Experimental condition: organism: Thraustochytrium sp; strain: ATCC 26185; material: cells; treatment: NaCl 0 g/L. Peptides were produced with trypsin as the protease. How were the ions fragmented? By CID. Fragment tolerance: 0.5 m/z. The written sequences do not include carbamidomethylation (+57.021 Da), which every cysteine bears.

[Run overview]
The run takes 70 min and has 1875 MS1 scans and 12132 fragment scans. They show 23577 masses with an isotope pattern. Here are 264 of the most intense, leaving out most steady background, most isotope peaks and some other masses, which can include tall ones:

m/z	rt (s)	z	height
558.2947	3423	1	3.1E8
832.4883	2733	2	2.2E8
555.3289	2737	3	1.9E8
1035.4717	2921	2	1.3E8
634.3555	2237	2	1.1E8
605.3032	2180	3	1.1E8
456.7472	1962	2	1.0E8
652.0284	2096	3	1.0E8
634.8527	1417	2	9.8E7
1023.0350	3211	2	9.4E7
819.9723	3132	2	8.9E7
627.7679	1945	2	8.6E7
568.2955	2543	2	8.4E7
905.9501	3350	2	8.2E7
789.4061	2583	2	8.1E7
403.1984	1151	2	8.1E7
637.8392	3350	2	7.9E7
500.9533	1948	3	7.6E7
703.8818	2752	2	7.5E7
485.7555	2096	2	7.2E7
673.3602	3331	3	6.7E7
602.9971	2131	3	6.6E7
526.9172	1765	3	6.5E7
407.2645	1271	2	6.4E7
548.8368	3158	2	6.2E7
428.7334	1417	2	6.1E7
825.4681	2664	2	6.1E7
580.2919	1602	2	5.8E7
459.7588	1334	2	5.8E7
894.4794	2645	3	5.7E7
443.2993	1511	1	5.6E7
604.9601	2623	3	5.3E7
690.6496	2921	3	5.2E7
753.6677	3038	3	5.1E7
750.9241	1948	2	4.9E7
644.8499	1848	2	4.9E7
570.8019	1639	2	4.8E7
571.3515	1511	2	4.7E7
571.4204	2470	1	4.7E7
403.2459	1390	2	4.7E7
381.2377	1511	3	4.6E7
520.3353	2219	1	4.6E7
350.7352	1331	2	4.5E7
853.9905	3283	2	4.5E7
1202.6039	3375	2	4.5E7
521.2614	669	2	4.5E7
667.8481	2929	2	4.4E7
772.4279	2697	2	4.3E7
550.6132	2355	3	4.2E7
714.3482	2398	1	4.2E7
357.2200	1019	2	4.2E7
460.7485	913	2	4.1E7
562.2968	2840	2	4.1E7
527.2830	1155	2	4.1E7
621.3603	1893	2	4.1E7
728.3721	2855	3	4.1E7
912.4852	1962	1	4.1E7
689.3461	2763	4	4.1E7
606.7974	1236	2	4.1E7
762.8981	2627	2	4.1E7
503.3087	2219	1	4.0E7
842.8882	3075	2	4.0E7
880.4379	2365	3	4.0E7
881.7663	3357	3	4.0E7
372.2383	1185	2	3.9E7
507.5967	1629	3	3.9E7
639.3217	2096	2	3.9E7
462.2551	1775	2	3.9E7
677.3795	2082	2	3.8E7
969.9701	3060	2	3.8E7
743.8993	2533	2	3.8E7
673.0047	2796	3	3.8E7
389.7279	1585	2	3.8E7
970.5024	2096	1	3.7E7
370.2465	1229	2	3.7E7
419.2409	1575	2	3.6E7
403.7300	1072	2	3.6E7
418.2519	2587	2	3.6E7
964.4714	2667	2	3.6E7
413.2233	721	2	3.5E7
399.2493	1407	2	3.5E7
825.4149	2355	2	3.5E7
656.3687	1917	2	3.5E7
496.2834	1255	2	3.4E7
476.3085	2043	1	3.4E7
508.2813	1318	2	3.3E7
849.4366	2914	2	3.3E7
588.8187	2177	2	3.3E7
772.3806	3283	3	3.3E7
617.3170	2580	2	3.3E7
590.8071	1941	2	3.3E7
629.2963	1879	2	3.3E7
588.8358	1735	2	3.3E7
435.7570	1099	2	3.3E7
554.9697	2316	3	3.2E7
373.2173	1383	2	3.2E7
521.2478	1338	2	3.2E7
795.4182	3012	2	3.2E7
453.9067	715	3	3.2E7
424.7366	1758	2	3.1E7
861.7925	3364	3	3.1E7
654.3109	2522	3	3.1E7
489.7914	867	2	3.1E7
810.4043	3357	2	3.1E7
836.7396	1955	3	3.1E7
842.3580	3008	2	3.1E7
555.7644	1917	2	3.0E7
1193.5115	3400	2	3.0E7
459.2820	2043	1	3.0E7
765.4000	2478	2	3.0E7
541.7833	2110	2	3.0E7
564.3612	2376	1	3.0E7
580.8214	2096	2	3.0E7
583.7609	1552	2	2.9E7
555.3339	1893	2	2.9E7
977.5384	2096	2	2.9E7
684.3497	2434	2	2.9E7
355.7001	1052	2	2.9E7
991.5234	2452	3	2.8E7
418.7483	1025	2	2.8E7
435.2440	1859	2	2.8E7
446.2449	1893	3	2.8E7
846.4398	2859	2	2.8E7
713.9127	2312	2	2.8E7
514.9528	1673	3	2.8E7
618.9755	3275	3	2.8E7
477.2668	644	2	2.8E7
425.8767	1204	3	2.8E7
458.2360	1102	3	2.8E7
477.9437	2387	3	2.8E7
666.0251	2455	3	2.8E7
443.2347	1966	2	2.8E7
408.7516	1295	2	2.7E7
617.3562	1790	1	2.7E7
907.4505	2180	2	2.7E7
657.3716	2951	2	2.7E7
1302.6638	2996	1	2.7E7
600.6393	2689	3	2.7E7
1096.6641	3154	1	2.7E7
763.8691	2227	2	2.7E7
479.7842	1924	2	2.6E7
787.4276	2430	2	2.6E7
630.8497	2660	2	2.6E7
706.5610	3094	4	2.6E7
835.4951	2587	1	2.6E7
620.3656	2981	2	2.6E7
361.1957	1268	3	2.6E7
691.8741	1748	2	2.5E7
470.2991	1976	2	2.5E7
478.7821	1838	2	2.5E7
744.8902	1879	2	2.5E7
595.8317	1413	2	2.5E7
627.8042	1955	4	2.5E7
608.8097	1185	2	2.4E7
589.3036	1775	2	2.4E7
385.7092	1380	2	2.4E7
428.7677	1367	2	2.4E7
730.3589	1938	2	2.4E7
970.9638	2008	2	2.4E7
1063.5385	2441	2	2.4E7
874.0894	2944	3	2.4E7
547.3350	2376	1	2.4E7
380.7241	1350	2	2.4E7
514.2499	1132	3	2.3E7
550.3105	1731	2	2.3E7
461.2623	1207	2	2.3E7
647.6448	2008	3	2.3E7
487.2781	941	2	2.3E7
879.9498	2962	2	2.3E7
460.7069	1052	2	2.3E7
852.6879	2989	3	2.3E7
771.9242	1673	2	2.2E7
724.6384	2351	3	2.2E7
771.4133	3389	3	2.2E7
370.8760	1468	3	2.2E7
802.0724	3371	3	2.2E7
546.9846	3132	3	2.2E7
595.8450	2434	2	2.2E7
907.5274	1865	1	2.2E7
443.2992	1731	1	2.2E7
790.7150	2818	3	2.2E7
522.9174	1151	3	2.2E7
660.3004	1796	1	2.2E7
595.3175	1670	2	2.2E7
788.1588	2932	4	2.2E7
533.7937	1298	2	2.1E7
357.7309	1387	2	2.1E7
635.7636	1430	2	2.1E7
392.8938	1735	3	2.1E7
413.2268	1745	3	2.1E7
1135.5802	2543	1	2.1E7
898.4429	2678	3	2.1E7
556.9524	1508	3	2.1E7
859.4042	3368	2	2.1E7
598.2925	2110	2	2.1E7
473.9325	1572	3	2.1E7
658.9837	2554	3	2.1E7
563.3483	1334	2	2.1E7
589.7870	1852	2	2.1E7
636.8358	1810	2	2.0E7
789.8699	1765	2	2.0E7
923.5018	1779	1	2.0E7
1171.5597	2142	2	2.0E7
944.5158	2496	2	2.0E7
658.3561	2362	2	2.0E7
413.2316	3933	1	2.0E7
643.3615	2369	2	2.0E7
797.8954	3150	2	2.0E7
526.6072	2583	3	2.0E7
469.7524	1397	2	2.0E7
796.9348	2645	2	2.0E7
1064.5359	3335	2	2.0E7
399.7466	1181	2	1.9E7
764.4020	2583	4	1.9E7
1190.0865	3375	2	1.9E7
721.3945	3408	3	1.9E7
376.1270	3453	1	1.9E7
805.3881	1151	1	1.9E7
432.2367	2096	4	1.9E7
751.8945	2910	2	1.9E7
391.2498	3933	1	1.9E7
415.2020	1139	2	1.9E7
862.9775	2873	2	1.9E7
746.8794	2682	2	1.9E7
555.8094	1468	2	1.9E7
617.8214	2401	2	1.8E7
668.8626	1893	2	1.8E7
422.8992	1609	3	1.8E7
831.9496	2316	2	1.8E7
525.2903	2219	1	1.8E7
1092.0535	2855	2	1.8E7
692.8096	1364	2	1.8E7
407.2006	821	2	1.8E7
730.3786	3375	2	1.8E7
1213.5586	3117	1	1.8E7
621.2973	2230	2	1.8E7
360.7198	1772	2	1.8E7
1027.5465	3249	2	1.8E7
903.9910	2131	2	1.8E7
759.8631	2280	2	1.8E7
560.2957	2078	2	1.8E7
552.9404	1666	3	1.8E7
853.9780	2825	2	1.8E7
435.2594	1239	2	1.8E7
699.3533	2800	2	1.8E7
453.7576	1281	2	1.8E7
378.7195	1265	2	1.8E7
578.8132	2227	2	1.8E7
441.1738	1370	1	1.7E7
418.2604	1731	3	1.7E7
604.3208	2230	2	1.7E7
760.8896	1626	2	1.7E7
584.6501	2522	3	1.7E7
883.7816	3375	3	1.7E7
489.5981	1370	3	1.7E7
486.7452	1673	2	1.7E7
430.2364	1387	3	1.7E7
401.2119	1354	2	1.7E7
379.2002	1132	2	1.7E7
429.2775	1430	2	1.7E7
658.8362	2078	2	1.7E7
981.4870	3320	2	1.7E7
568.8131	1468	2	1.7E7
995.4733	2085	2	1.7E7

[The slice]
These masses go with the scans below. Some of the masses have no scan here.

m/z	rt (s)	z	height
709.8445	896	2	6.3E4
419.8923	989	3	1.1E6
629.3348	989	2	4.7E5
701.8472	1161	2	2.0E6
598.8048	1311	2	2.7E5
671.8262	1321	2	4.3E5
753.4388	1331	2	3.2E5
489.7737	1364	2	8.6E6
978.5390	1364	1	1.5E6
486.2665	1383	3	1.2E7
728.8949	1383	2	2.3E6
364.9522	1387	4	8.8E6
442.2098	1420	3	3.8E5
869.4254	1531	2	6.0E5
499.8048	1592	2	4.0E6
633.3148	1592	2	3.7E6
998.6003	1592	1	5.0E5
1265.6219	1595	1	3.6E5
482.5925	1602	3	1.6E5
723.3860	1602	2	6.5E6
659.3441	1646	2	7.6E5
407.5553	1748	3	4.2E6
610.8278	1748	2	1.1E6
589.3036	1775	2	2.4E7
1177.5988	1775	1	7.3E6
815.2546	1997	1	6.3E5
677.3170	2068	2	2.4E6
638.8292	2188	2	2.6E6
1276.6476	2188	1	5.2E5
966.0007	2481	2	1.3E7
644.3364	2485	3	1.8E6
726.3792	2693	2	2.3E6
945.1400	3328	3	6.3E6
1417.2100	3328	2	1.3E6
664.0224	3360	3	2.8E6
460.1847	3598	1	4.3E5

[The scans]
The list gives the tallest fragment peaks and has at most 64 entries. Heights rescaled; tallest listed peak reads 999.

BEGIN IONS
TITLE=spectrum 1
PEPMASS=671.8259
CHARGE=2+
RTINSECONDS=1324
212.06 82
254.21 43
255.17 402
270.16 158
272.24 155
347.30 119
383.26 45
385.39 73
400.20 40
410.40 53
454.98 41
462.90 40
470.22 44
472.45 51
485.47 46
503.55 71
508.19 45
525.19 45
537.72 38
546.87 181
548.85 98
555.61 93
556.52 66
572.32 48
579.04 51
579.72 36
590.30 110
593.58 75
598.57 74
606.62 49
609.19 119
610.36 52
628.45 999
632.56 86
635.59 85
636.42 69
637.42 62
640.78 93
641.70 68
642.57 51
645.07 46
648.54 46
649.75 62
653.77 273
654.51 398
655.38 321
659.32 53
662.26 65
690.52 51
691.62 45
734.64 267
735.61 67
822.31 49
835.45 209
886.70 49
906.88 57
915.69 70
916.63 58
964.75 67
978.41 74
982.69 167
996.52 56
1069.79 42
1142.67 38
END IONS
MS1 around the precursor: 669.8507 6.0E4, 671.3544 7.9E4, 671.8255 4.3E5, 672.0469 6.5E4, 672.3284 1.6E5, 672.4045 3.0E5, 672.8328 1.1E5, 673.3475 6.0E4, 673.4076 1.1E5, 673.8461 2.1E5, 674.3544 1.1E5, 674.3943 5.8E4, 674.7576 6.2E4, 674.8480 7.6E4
First choice: MTQFTGSSGVATR [99%]
Ion assignments: y8 = 734.64; y9 = 835.45; y11-H2O^2 = 546.87; y10 = 982.69; b5 = 609.19; y3 = 347.30; y6 = 590.30; b10-H2O = 978.41; y5 = 503.55; y8 M+1 = 735.61; b10 = 996.52; b5 M+1 = 610.36; b8-H2O = 822.31; y6-H2O = 572.32; b4 = 508.19

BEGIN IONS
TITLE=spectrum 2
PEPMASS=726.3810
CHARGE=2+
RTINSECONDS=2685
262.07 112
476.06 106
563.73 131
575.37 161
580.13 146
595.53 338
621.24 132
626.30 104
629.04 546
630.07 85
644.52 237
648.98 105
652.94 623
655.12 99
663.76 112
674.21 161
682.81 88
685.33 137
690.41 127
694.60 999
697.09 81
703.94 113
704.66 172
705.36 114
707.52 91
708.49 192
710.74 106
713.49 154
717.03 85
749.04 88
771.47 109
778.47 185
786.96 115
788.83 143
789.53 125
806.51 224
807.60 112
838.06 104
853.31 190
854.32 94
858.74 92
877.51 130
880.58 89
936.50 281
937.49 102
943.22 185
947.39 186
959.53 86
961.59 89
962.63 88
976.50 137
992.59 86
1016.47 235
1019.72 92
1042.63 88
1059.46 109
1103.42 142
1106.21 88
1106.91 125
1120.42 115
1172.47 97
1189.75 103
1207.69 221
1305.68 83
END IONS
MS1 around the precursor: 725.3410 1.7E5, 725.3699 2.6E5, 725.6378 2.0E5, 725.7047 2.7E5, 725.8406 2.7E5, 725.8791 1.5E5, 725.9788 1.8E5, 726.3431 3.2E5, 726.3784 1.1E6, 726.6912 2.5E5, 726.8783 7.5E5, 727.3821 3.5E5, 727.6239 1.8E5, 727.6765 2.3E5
First choice: FPTGLM[+15.9949]DVVSIEK [99%]
Ion assignments: y12^2 = 652.94; y11-H2O^2 = 595.53; y8 = 936.50; y11 = 1207.69; b7 = 778.47; y5 = 575.37; b9 = 976.50; b8 = 877.51; y7 = 789.53; y7-H2O = 771.47; y8 M+1 = 937.49; b12 = 1305.68

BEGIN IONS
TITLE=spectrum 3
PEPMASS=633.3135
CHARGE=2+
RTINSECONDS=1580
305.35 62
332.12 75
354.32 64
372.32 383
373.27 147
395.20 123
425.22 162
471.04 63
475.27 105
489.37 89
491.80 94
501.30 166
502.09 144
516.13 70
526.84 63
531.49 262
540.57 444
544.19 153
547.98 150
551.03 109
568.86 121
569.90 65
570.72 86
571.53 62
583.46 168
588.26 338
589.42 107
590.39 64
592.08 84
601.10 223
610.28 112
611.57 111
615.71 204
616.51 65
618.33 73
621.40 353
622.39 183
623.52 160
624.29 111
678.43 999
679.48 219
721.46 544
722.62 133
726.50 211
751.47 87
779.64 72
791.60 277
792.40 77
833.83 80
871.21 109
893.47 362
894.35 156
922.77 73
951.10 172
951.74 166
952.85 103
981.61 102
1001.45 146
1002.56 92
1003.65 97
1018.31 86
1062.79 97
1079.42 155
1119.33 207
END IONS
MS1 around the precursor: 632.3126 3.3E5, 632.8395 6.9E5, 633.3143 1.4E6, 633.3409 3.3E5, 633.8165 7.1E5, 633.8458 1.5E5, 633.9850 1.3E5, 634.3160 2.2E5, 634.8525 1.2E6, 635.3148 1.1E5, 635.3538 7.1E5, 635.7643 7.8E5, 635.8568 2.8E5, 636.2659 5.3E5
First choice: VSQCLGPEFTK [99%]
Ion assignments: y6 = 678.43; y9^2 = 540.57; y5 = 621.40; b5 = 588.26; y7 = 791.60; y6 M+1 = 679.48; y5 M+1 = 622.39; y9 = 1079.42; b9-NH3 = 1001.45; y3 = 395.20; b5 M+1 = 589.42; b4 = 475.27; b9-NH3 M+1 = 1002.56; b9 = 1018.31; y7 M+1 = 792.40

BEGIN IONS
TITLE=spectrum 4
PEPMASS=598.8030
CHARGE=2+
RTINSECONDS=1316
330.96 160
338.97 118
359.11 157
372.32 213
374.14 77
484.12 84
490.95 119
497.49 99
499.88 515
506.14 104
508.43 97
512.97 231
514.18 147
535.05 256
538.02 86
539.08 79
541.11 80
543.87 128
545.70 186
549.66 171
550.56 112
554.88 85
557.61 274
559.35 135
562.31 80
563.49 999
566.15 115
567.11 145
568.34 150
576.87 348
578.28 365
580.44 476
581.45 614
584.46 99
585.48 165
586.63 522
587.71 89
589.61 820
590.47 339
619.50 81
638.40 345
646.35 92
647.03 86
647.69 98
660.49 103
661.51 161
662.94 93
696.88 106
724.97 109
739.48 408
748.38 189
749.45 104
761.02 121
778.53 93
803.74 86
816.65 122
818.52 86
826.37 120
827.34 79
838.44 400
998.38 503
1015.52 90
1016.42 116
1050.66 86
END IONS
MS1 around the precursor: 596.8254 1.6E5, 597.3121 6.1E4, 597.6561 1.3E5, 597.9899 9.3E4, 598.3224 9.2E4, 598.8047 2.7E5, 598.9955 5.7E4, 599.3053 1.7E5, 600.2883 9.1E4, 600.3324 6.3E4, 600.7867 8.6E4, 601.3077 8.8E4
First choice: VVCVTGEAAYK [95%]
Ion assignments: prec-H2O^2 = 589.61; y5 = 581.45; y9^2 = 499.88; y9 = 998.38; y7 = 739.48; y8 = 838.44; y6 = 638.40; b3 = 359.11; b5 = 559.35; b10 = 1050.66

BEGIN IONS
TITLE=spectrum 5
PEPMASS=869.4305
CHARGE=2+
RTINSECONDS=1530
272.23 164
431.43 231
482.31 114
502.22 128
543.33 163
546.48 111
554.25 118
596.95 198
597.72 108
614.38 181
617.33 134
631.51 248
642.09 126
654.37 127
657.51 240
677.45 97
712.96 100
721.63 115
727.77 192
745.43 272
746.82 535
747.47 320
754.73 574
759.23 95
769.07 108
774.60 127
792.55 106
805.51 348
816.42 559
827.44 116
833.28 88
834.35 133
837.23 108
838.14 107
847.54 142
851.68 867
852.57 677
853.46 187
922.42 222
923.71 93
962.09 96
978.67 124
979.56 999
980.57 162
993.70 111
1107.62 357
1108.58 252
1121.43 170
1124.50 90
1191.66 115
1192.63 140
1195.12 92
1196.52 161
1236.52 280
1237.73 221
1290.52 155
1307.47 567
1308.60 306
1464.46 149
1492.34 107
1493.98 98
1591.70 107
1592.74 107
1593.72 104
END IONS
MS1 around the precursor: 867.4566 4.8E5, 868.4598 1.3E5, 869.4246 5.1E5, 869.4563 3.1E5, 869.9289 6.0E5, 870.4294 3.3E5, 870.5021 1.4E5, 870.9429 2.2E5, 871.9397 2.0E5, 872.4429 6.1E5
First choice: MVAEAEKYAQADNAVK [99%]
Ion assignments: y9 = 979.56; y14^2 = 754.73; b12 or y12 = 1307.47; y8 = 816.42; b14^2 = 746.82; y10 = 1107.62; y11 = 1236.52; y7 = 745.43; y10 M+1 = 1108.58; b6 = 631.51; y4 = 431.43; b8 = 922.42; b11^2 = 596.95; b10 = 1121.43; y9 M+1 = 980.57; b12-NH3 or y12-NH3 = 1290.52; b11 = 1192.63; y6 = 617.33; b5 = 502.22; y12^2 or b12^2 = 654.37; y10^2 = 554.25; y5 = 546.48; b15 = 1591.70; b15 M+1 = 1592.74; b7 = 759.23

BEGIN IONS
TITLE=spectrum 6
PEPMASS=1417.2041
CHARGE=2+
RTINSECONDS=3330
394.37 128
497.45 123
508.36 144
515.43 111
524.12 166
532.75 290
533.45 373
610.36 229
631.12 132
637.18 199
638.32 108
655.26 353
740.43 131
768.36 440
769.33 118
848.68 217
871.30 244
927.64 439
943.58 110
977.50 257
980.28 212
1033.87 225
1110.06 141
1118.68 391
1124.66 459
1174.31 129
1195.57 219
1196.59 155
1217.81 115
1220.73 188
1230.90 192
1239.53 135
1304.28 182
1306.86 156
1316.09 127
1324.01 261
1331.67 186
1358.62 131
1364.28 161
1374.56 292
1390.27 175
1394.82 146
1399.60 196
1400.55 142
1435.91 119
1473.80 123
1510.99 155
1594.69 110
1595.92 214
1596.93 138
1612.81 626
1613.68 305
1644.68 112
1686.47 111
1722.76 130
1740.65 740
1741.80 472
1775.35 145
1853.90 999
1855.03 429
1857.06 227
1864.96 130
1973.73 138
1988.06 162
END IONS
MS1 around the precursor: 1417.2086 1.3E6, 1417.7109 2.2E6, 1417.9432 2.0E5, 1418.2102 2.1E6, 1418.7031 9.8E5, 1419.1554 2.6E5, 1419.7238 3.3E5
First choice: ILEIEGLPDLKCEQAFELSDASAER [99%]
Ion assignments: y16 = 1853.90; y15 = 1740.65; y14 = 1612.81; y15 M+1 = 1741.80; y10 = 1124.66; b7 = 768.36; y16^2 = 927.64; y16 M+1 = 1855.03; y20^2 = 1118.68; y5 = 533.45; b6 = 655.26; y14 M+1 = 1613.68; y9 = 977.50; y15^2 = 871.30; b16 = 1857.06; y18^2 = 1033.87; y11 = 1195.57; y8 = 848.68; y23^2 = 1304.28; b13 = 1510.99; y11 M+1 = 1196.59; a7 = 740.43; y15-H2O = 1722.76; y21-H2O^2 = 1174.31; b7 M+1 = 769.33; y14-H2O = 1594.69

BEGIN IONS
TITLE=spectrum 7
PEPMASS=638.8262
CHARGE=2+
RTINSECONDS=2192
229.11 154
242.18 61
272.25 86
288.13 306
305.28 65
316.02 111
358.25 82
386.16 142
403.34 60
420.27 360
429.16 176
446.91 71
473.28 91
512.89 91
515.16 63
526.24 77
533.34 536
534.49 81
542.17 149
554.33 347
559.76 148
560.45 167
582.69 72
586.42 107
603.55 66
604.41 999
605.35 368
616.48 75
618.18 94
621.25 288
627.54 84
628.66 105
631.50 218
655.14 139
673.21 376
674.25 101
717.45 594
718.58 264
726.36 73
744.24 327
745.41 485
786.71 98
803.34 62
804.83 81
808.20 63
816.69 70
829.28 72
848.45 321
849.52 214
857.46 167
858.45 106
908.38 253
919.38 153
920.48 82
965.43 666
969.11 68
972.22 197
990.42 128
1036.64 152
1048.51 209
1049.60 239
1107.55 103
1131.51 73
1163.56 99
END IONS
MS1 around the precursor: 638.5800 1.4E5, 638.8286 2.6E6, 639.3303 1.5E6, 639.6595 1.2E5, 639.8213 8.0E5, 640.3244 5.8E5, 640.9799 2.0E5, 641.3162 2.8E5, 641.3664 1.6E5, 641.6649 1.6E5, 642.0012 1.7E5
First choice: IDEAMIALDGTK [99%]
Ion assignments: y6 = 604.41; y7 = 717.45; y5 = 533.34; b6 = 673.21; y6 M+1 = 605.35; y4 = 420.27; b7 = 744.24; y8 = 848.45; y7 M+1 = 718.58; y8 M+1 = 849.52; y10 = 1048.51; b4 = 429.16; b5 = 560.45; b8 = 857.46; b2 = 229.11; y9 = 919.38; b5-H2O = 542.17; b8 M+1 = 858.45; b6 M+1 = 674.25; y11 = 1163.56; y9 M+1 = 920.48; b3 = 358.25; y5 M+1 = 534.49; b7-H2O = 726.36; y3 = 305.28; y5-H2O = 515.16; y4-NH3 = 403.34

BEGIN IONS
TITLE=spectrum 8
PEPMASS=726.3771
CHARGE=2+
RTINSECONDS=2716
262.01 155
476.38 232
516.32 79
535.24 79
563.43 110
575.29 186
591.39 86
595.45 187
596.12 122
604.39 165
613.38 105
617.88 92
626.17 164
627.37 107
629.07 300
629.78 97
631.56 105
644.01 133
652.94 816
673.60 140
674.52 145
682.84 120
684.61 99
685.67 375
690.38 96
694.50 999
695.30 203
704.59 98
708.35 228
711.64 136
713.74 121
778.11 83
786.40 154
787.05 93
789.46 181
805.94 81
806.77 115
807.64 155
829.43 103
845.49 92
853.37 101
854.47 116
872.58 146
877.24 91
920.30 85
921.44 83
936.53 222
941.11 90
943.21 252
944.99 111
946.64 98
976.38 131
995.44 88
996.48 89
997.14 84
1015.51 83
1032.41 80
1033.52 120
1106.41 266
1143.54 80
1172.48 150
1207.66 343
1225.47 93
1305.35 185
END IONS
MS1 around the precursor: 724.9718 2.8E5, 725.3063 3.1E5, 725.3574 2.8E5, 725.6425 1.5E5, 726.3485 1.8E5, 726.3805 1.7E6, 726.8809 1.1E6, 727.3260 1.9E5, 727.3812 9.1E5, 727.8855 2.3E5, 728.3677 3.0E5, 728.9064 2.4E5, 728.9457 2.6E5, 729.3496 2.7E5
The same precursor as scan 2. Shared peaks include that scan's b9, y5, y7, y8, y11 and y12^2.
First choice: FPTGLM[+15.9949]DVVSIEK [99%]
Ion assignments: y12^2 = 652.94; y11 = 1207.66; y10 = 1106.41; y4 = 476.38; y8 = 936.53; y5 = 575.29; y7 = 789.46; y11^2 = 604.39; y6 = 674.52; b9 = 976.38; y9-NH3 = 1032.41; b5 = 516.32

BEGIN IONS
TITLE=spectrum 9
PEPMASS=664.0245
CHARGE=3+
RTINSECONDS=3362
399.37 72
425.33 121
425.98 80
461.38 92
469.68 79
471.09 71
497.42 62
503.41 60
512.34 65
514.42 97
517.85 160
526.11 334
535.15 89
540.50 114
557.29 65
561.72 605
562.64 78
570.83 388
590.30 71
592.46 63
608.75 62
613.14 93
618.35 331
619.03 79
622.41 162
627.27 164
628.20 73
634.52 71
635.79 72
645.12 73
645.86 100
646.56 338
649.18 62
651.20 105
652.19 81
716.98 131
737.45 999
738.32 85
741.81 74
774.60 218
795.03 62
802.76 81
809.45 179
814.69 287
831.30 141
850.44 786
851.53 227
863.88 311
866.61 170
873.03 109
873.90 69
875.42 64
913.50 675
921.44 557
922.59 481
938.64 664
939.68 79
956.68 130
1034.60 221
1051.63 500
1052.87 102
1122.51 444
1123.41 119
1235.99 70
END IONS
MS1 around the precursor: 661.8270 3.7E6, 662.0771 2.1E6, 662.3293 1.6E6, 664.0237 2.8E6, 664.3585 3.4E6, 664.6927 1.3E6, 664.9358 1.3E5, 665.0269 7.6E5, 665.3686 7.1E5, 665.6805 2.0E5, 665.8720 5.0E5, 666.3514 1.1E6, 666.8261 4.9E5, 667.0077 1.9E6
First choice: EEALDRLELALDNYVVK [99%]
Ion assignments: y6 = 737.45; y7 = 850.44; b16-H2O^2 = 913.50; y8 = 921.44; b10^2 = 570.83; b11-H2O^2 = 618.35; y7 M+1 = 851.53; y9 = 1034.60; y13^2 = 774.60; b7-H2O = 809.45; y15^2 = 866.61; b11^2 = 627.27; y5 = 622.41; y9^2 = 517.85; y14^2 = 831.30; y12^2 = 716.98; b15^2 = 873.03; y8^2 = 461.38; b9^2 = 535.15; y6 M+1 = 738.32; y7^2 = 425.98; b13^2 = 741.81

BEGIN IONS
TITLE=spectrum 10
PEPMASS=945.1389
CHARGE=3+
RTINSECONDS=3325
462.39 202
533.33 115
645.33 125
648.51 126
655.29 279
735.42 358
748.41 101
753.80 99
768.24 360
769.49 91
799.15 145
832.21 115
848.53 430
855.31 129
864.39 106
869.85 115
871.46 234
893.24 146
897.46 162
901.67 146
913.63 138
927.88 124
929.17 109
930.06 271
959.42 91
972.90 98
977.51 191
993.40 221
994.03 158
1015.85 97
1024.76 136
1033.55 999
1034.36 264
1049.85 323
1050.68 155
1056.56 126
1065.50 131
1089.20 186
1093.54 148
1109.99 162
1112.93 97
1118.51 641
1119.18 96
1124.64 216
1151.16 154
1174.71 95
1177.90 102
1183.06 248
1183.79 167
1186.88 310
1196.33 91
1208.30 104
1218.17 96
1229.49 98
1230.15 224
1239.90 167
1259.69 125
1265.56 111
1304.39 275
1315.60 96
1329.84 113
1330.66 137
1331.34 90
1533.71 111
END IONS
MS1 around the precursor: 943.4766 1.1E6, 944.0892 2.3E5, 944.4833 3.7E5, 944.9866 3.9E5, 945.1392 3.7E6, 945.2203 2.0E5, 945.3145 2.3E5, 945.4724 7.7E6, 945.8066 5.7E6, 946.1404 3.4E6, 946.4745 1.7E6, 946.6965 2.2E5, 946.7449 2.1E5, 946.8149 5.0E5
Same neutral mass as scan 6, in a different charge state and at about the same time. Shared peaks include scan 6's y5, y8, y9, y10, y18^2, y20^2 and y23^2.
First choice: ILEIEGLPDLKCEQAFELSDASAER [99%]
Ion assignments: y18^2 = 1033.55; y20^2 = 1118.51; y8 = 848.53; y7 = 735.42; b18^2 = 1049.85; b21^2 = 1186.88; y23^2 = 1304.39; y21^2 = 1183.06; b22^2 = 1230.15; y10 = 1124.64; y4 = 462.39; y9 = 977.51; y22^2 = 1239.90; b20^2 = 1151.16; y6 = 648.51; y5 = 533.33; b16^2 = 929.17; b21-H2O^2 = 1177.90

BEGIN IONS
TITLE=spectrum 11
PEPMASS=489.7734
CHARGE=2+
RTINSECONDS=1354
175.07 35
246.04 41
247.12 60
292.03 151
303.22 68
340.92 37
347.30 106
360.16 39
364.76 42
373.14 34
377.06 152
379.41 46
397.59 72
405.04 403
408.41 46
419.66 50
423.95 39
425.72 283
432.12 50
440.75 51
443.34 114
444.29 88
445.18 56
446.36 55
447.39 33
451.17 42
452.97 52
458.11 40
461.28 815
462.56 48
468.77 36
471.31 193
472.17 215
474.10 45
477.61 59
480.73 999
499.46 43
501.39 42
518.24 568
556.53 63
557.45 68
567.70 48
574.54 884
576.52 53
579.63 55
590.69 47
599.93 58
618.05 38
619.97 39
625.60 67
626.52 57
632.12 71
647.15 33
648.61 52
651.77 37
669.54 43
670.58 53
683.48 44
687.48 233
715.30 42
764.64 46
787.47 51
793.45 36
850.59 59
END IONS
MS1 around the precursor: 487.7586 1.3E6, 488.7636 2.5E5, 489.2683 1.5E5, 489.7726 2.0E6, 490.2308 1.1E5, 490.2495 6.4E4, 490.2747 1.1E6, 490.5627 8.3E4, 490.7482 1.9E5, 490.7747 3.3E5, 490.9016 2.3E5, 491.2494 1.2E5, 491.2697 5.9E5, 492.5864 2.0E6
First choice: GAYLINTAR [99%]
Ion assignments: prec-H2O^2 = 480.73; y5 = 574.54; y4 = 461.28; b5 = 518.24; b4 = 405.04; y7^2 = 425.72; y6 = 687.48; b3 = 292.03; y4-H2O = 443.34; y3 = 347.30; y7 = 850.59; b8-NH3 = 787.47; y2 = 246.04; y1 = 175.07

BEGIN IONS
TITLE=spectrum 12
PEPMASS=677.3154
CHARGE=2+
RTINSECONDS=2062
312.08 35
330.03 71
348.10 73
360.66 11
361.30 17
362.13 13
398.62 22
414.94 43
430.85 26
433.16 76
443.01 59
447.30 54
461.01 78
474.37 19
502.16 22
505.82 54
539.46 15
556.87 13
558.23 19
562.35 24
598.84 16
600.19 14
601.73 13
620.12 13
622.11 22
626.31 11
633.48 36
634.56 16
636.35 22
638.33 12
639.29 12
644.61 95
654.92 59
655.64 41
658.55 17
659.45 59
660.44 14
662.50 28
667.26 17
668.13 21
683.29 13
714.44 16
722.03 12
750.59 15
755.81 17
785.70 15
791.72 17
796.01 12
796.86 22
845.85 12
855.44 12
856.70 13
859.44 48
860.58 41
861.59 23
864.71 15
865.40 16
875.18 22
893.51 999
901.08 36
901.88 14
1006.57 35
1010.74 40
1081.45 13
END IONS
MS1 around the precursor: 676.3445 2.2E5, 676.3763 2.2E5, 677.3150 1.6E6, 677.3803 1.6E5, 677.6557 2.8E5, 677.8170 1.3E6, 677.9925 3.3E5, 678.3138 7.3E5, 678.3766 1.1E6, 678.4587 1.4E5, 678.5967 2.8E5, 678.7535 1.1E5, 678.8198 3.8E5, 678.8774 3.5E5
First choice: ESMIPLGSCTMK [95%]
Ion assignments: y8 = 893.51; a4 = 433.16; b3 = 348.10; b3-H2O = 330.03; y8^2 = 447.30; y9 = 1006.57

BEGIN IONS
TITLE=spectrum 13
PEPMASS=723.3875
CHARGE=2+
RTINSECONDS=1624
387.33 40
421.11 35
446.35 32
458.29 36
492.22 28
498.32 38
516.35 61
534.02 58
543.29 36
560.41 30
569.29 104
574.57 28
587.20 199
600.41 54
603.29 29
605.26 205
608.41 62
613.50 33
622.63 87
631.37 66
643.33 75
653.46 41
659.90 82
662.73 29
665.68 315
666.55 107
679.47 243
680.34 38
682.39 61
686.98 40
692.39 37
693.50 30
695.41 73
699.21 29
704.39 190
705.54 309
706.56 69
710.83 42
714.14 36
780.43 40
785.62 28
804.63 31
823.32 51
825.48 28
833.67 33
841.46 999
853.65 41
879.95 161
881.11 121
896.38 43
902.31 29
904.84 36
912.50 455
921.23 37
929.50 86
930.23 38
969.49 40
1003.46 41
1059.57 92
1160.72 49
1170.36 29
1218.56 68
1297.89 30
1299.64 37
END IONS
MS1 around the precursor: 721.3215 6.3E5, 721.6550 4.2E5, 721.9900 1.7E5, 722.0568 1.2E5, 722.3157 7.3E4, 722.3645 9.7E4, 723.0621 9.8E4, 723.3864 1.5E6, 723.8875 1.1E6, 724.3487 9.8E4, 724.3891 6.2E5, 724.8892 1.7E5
First choice: IATTFAPTPAQAEK [99%]
Ion assignments: y8 = 841.46; y9 = 912.50; b6 = 605.26; b6-H2O = 587.20; y10 = 1059.57; y6 = 643.33; y12^2 = 631.37; b5-H2O = 516.35; y11 = 1160.72; b4 = 387.33; b13 = 1299.64; y4-NH3 = 458.29

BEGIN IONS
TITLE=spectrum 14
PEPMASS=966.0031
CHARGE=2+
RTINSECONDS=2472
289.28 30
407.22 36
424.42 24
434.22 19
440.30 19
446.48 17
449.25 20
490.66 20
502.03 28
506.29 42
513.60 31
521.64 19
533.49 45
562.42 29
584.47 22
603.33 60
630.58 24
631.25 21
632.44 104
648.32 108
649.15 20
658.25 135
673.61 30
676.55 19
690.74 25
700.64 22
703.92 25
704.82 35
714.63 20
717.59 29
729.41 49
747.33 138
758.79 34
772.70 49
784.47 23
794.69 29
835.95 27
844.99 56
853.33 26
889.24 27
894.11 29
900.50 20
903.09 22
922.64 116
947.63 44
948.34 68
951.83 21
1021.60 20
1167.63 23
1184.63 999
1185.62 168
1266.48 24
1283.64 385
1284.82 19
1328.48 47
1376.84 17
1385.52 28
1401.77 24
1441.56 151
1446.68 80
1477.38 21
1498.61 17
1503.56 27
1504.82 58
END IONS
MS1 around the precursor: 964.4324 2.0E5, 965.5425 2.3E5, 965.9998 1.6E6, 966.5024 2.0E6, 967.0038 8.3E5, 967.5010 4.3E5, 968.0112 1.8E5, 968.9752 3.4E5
First choice: AAVDAGYVPNELQIGQTGK [90%]
Ion assignments: y11 = 1184.63; y12 = 1283.64; y11 M+1 = 1185.62; b14 = 1441.56; b8 = 747.33; b7 = 648.32; y13 = 1446.68; y6 = 603.33; b8-H2O = 729.41; b13 = 1328.48; y11-NH3 = 1167.63; b7-NH3 = 631.25; b7 M+1 = 649.15; y12 M+1 = 1284.82

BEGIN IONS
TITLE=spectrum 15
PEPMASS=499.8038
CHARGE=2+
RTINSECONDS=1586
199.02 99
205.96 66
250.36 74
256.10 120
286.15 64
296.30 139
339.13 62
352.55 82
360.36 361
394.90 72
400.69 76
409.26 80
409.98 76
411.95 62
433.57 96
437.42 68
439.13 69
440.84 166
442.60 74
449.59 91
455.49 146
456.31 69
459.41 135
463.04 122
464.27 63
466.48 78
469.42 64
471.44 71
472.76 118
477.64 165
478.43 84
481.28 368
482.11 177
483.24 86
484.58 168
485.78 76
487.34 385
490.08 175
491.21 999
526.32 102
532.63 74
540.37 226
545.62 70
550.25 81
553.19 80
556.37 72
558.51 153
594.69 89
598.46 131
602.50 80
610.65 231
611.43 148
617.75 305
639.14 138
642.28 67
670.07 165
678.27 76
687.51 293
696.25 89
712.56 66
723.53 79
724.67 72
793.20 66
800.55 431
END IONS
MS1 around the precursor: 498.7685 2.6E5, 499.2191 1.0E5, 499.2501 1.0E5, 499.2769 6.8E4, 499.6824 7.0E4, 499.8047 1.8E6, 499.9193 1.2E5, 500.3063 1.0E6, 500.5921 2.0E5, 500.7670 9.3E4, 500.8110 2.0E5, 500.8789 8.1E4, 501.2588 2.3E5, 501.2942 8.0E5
First choice: VVLEVVGQR [99%]
Ion assignments: prec-H2O^2 = 491.21; y7 = 800.55; y3 = 360.36; y6 = 687.51; b5 = 540.37; y5 = 558.51; y4 = 459.41; y2-NH3 = 286.15

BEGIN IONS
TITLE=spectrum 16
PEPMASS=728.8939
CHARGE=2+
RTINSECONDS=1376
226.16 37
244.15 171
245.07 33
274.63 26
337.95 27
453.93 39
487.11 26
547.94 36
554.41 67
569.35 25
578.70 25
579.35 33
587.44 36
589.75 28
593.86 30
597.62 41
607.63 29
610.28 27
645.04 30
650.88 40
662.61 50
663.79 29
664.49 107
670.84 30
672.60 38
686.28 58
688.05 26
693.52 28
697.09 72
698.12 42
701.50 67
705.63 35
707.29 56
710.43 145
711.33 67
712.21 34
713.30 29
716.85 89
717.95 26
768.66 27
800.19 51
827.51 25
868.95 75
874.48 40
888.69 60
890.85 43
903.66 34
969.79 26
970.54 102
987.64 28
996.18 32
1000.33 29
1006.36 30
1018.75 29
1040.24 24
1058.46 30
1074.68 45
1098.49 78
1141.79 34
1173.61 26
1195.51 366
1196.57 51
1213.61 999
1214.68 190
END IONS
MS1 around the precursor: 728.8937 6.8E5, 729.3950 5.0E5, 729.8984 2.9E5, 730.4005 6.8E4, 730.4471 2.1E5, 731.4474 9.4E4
First choice: AIVDAVTHYKDPK [99%]
Ion assignments: b11 = 1213.61; b11-H2O = 1195.51; b11 M+1 = 1214.68; y2 = 244.15; b9 = 970.54; b10 = 1098.49; y2-H2O = 226.16; y9 = 1058.46; y8 = 987.64; y10 = 1173.61; b6 = 569.35

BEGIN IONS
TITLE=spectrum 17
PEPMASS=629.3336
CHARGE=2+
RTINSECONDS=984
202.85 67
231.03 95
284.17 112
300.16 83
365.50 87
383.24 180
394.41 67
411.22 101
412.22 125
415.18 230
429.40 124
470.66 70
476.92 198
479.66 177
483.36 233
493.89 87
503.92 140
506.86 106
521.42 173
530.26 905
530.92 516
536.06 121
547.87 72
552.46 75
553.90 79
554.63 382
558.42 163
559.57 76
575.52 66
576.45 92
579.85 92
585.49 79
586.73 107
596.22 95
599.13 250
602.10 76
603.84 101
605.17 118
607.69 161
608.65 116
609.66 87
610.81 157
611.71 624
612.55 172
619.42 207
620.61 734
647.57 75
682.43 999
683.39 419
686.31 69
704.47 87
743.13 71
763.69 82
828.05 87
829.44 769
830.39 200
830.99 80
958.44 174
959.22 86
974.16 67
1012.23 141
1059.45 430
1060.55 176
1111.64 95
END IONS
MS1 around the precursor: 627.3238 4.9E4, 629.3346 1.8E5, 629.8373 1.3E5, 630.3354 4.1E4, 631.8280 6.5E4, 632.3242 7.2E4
First choice: VVTEFGAAAQHK [99%]
Ion assignments: y7 = 682.43; y10^2 = 530.26; y8 = 829.44; prec-H2O^2 = 620.61; y10 = 1059.45; y7 M+1 = 683.39; y5 = 554.63; y4 = 483.36; y8^2 = 415.18; y8 M+1 = 830.39; y10 M+1 = 1060.55; y9 = 958.44; b5-H2O = 558.42; y3 = 412.22; b4 = 429.40; y2 = 284.17; b4-H2O = 411.22; b11 = 1111.64; b5 = 576.45; y11^2 = 579.85; b7 = 704.47; b3 = 300.16; b5-H2O M+1 = 559.57; b7-H2O = 686.31; y3-H2O = 394.41

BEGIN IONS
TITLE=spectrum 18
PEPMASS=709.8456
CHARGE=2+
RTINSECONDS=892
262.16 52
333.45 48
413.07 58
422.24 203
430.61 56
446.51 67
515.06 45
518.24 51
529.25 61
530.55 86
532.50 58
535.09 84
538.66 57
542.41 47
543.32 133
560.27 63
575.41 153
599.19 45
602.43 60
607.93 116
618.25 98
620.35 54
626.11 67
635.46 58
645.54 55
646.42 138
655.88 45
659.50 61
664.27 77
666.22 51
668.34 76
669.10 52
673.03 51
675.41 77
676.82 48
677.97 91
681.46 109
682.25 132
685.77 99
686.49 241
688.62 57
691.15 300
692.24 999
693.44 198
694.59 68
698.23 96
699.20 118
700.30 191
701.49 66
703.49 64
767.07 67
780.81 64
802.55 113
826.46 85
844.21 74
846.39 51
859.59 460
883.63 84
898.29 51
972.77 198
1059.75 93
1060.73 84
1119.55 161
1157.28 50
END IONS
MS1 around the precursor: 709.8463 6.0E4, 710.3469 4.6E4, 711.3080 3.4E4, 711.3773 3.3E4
First choice: NGQM[+15.9949]IGVGAGQQSR [99%]
Ion assignments: y9 = 859.59; y7-NH3 = 686.49; y10 = 972.77; y11 = 1119.55; y5 = 575.41; y6 = 646.42; b5-NH3 = 543.32; y8 = 802.55; b9-H2O = 826.46; y7 = 703.49; b5 = 560.27; a5 = 532.50; y2 = 262.16; y4 = 518.24; b5-H2O = 542.41

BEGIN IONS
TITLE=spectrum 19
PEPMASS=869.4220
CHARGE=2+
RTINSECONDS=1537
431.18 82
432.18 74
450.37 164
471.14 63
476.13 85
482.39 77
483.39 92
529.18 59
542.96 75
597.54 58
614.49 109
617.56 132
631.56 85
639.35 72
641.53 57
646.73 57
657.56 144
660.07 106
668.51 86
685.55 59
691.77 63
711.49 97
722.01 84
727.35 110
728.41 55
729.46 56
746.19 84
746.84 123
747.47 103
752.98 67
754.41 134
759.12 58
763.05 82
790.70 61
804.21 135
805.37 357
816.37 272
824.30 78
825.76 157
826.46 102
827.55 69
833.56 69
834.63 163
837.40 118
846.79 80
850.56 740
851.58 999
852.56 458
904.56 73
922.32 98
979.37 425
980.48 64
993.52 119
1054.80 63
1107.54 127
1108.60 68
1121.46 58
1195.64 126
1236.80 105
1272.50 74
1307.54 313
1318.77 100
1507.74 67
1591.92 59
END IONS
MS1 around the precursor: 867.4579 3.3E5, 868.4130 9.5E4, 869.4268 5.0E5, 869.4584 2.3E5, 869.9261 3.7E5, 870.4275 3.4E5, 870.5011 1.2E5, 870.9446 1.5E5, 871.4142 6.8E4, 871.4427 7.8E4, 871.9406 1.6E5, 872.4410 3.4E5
Same precursor as scan 5 and at about the same time. The peaks in common include that scan's b10, b14^2, b15, y8, y9, y10, y11 and y14^2.
First choice: MVAEAEKYAQADNAVK [90%]
Ion assignments: y9 = 979.37; y12 or b12 = 1307.54; y8 = 816.37; y15^2 = 804.21; y14^2 = 754.41; y10 = 1107.54; b14^2 = 746.84; b9 = 993.52; y7-H2O = 727.35; y11 = 1236.80; b8 = 922.32; b13^2 = 711.49; b4 or y4 = 431.18; b8-H2O = 904.56; y10 M+1 = 1108.60; y14 = 1507.74; y9 M+1 = 980.48; y5-NH3 = 529.18; b15 = 1591.92; b10 = 1121.46

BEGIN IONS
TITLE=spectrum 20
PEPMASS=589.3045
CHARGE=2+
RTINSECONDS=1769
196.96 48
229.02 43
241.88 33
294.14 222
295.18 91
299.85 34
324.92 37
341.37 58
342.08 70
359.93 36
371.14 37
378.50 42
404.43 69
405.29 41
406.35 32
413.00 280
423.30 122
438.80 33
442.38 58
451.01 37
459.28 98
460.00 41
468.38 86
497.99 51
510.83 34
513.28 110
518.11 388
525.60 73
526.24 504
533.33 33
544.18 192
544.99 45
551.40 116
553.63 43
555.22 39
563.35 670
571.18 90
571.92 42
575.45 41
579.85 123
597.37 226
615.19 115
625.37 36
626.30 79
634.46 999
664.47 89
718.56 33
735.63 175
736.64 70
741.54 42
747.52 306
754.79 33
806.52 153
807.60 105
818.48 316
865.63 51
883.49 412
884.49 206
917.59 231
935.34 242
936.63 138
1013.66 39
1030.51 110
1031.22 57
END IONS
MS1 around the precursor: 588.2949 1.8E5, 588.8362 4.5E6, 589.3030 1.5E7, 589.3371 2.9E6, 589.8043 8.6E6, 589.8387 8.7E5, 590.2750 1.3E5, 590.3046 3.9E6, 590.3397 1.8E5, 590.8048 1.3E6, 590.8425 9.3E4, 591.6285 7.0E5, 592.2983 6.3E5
First choice: EMVALAPSTMK [95%]
Ion assignments: y6 = 634.46; y5 = 563.35; b5-H2O = 526.24; y8 = 818.48; y7 = 747.52; y9 = 917.59; b6-H2O = 597.37; b5 = 544.18; b6 = 615.19; y10-H2O = 1030.51; y9^2 = 459.28; b3-H2O = 342.08; b5 M+1 = 544.99; b10-H2O = 1013.66

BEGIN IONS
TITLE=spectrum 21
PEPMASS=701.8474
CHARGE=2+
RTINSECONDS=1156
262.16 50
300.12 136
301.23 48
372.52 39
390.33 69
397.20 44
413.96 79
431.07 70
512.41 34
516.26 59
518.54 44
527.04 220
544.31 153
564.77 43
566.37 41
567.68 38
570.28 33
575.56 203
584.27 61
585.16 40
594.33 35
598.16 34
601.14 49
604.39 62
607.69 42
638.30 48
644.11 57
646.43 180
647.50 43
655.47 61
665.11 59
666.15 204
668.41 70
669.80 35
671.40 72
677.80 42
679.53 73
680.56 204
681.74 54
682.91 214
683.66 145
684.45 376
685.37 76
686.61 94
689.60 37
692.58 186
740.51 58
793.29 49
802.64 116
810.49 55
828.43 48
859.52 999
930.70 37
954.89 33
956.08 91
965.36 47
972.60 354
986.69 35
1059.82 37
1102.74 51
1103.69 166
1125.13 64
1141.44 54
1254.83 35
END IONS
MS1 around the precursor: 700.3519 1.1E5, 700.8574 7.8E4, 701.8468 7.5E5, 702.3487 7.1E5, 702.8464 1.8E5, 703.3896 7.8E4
Relative to scan 18, this peptide measures about 16.00 Da lighter. Shared peaks include scan 18's y2, y5, y6, y8, y9 and y10. Moved by the same mass: that scan's b5 to 544.31, y11 to 1103.69.
First choice: NGQMIGVGAGQQSR [99%]
Ion assignments: y9 = 859.52; y10 = 972.60; y5 = 575.56; y6 = 646.43; y11 = 1103.69; b5 = 544.31; b3 = 300.12; y8 = 802.64; y3 = 390.33; b6-NH3 = 584.27; a5 = 516.26; b8-NH3 = 740.51; b9-H2O = 810.49; y2 = 262.16; b9 = 828.43; y6 M+1 = 647.50

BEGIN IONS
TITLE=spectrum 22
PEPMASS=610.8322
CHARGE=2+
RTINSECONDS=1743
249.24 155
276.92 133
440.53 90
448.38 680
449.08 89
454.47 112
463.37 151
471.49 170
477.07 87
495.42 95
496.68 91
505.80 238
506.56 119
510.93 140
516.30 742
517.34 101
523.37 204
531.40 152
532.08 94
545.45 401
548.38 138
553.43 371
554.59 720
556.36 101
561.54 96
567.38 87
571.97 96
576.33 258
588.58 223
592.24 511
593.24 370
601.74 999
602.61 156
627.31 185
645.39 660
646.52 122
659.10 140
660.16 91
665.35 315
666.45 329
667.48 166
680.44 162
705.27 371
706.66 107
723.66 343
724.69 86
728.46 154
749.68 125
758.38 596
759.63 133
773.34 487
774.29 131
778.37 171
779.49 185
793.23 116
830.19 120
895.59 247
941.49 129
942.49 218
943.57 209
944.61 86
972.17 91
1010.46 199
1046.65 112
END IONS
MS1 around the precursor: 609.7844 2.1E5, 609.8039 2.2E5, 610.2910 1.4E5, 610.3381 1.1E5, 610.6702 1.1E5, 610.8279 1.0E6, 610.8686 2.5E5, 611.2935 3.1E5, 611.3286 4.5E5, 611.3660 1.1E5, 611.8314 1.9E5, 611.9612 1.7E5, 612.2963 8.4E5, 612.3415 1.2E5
First choice: LPDHIEPMIR [95%]
Ion assignments: prec-H2O^2 = 601.74; y4 = 516.30; y9^2 = 554.59; y7^2 = 448.38; y5 = 645.39; y6 = 758.38; b6 = 705.27; b5 = 576.33; y7 = 895.59; y8^2 = 505.80; y8 = 1010.46; y5-H2O = 627.31; b4 = 463.37; y5 M+1 = 646.52; b9 = 1046.65; y4 M+1 = 517.34

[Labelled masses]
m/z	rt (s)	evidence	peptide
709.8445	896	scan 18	NGQM[+15.9949]IGVGAGQQSR
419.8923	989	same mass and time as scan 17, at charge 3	VVTEFGAAAQHK
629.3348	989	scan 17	VVTEFGAAAQHK
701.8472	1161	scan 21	NGQMIGVGAGQQSR
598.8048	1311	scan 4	VVCVTGEAAYK
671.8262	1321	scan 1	MTQFTGSSGVATR
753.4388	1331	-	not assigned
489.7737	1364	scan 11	GAYLINTAR
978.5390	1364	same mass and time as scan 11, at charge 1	GAYLINTAR
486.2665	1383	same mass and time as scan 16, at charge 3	AIVDAVTHYKDPK
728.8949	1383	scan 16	AIVDAVTHYKDPK
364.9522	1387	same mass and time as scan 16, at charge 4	AIVDAVTHYKDPK
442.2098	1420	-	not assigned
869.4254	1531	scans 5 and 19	MVAEAEKYAQADNAVK
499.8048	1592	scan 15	VVLEVVGQR
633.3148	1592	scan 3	VSQCLGPEFTK
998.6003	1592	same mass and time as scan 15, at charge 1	VVLEVVGQR
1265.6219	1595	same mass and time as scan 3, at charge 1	VSQCLGPEFTK
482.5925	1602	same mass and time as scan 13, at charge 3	IATTFAPTPAQAEK
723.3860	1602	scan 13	IATTFAPTPAQAEK
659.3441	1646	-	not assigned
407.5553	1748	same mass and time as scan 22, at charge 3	LPDHIEPMIR
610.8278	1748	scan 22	LPDHIEPMIR
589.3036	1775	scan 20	EMVALAPSTMK
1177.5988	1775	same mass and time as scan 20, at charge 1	EMVALAPSTMK
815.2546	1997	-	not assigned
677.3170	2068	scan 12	ESMIPLGSCTMK
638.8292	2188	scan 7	IDEAMIALDGTK
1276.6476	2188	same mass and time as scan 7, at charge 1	IDEAMIALDGTK
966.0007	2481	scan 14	AAVDAGYVPNELQIGQTGK
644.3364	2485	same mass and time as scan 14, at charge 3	AAVDAGYVPNELQIGQTGK
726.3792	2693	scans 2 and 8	FPTGLM[+15.9949]DVVSIEK
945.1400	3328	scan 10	ILEIEGLPDLKCEQAFELSDASAER
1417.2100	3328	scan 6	ILEIEGLPDLKCEQAFELSDASAER
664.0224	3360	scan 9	EEALDRLELALDNYVVK
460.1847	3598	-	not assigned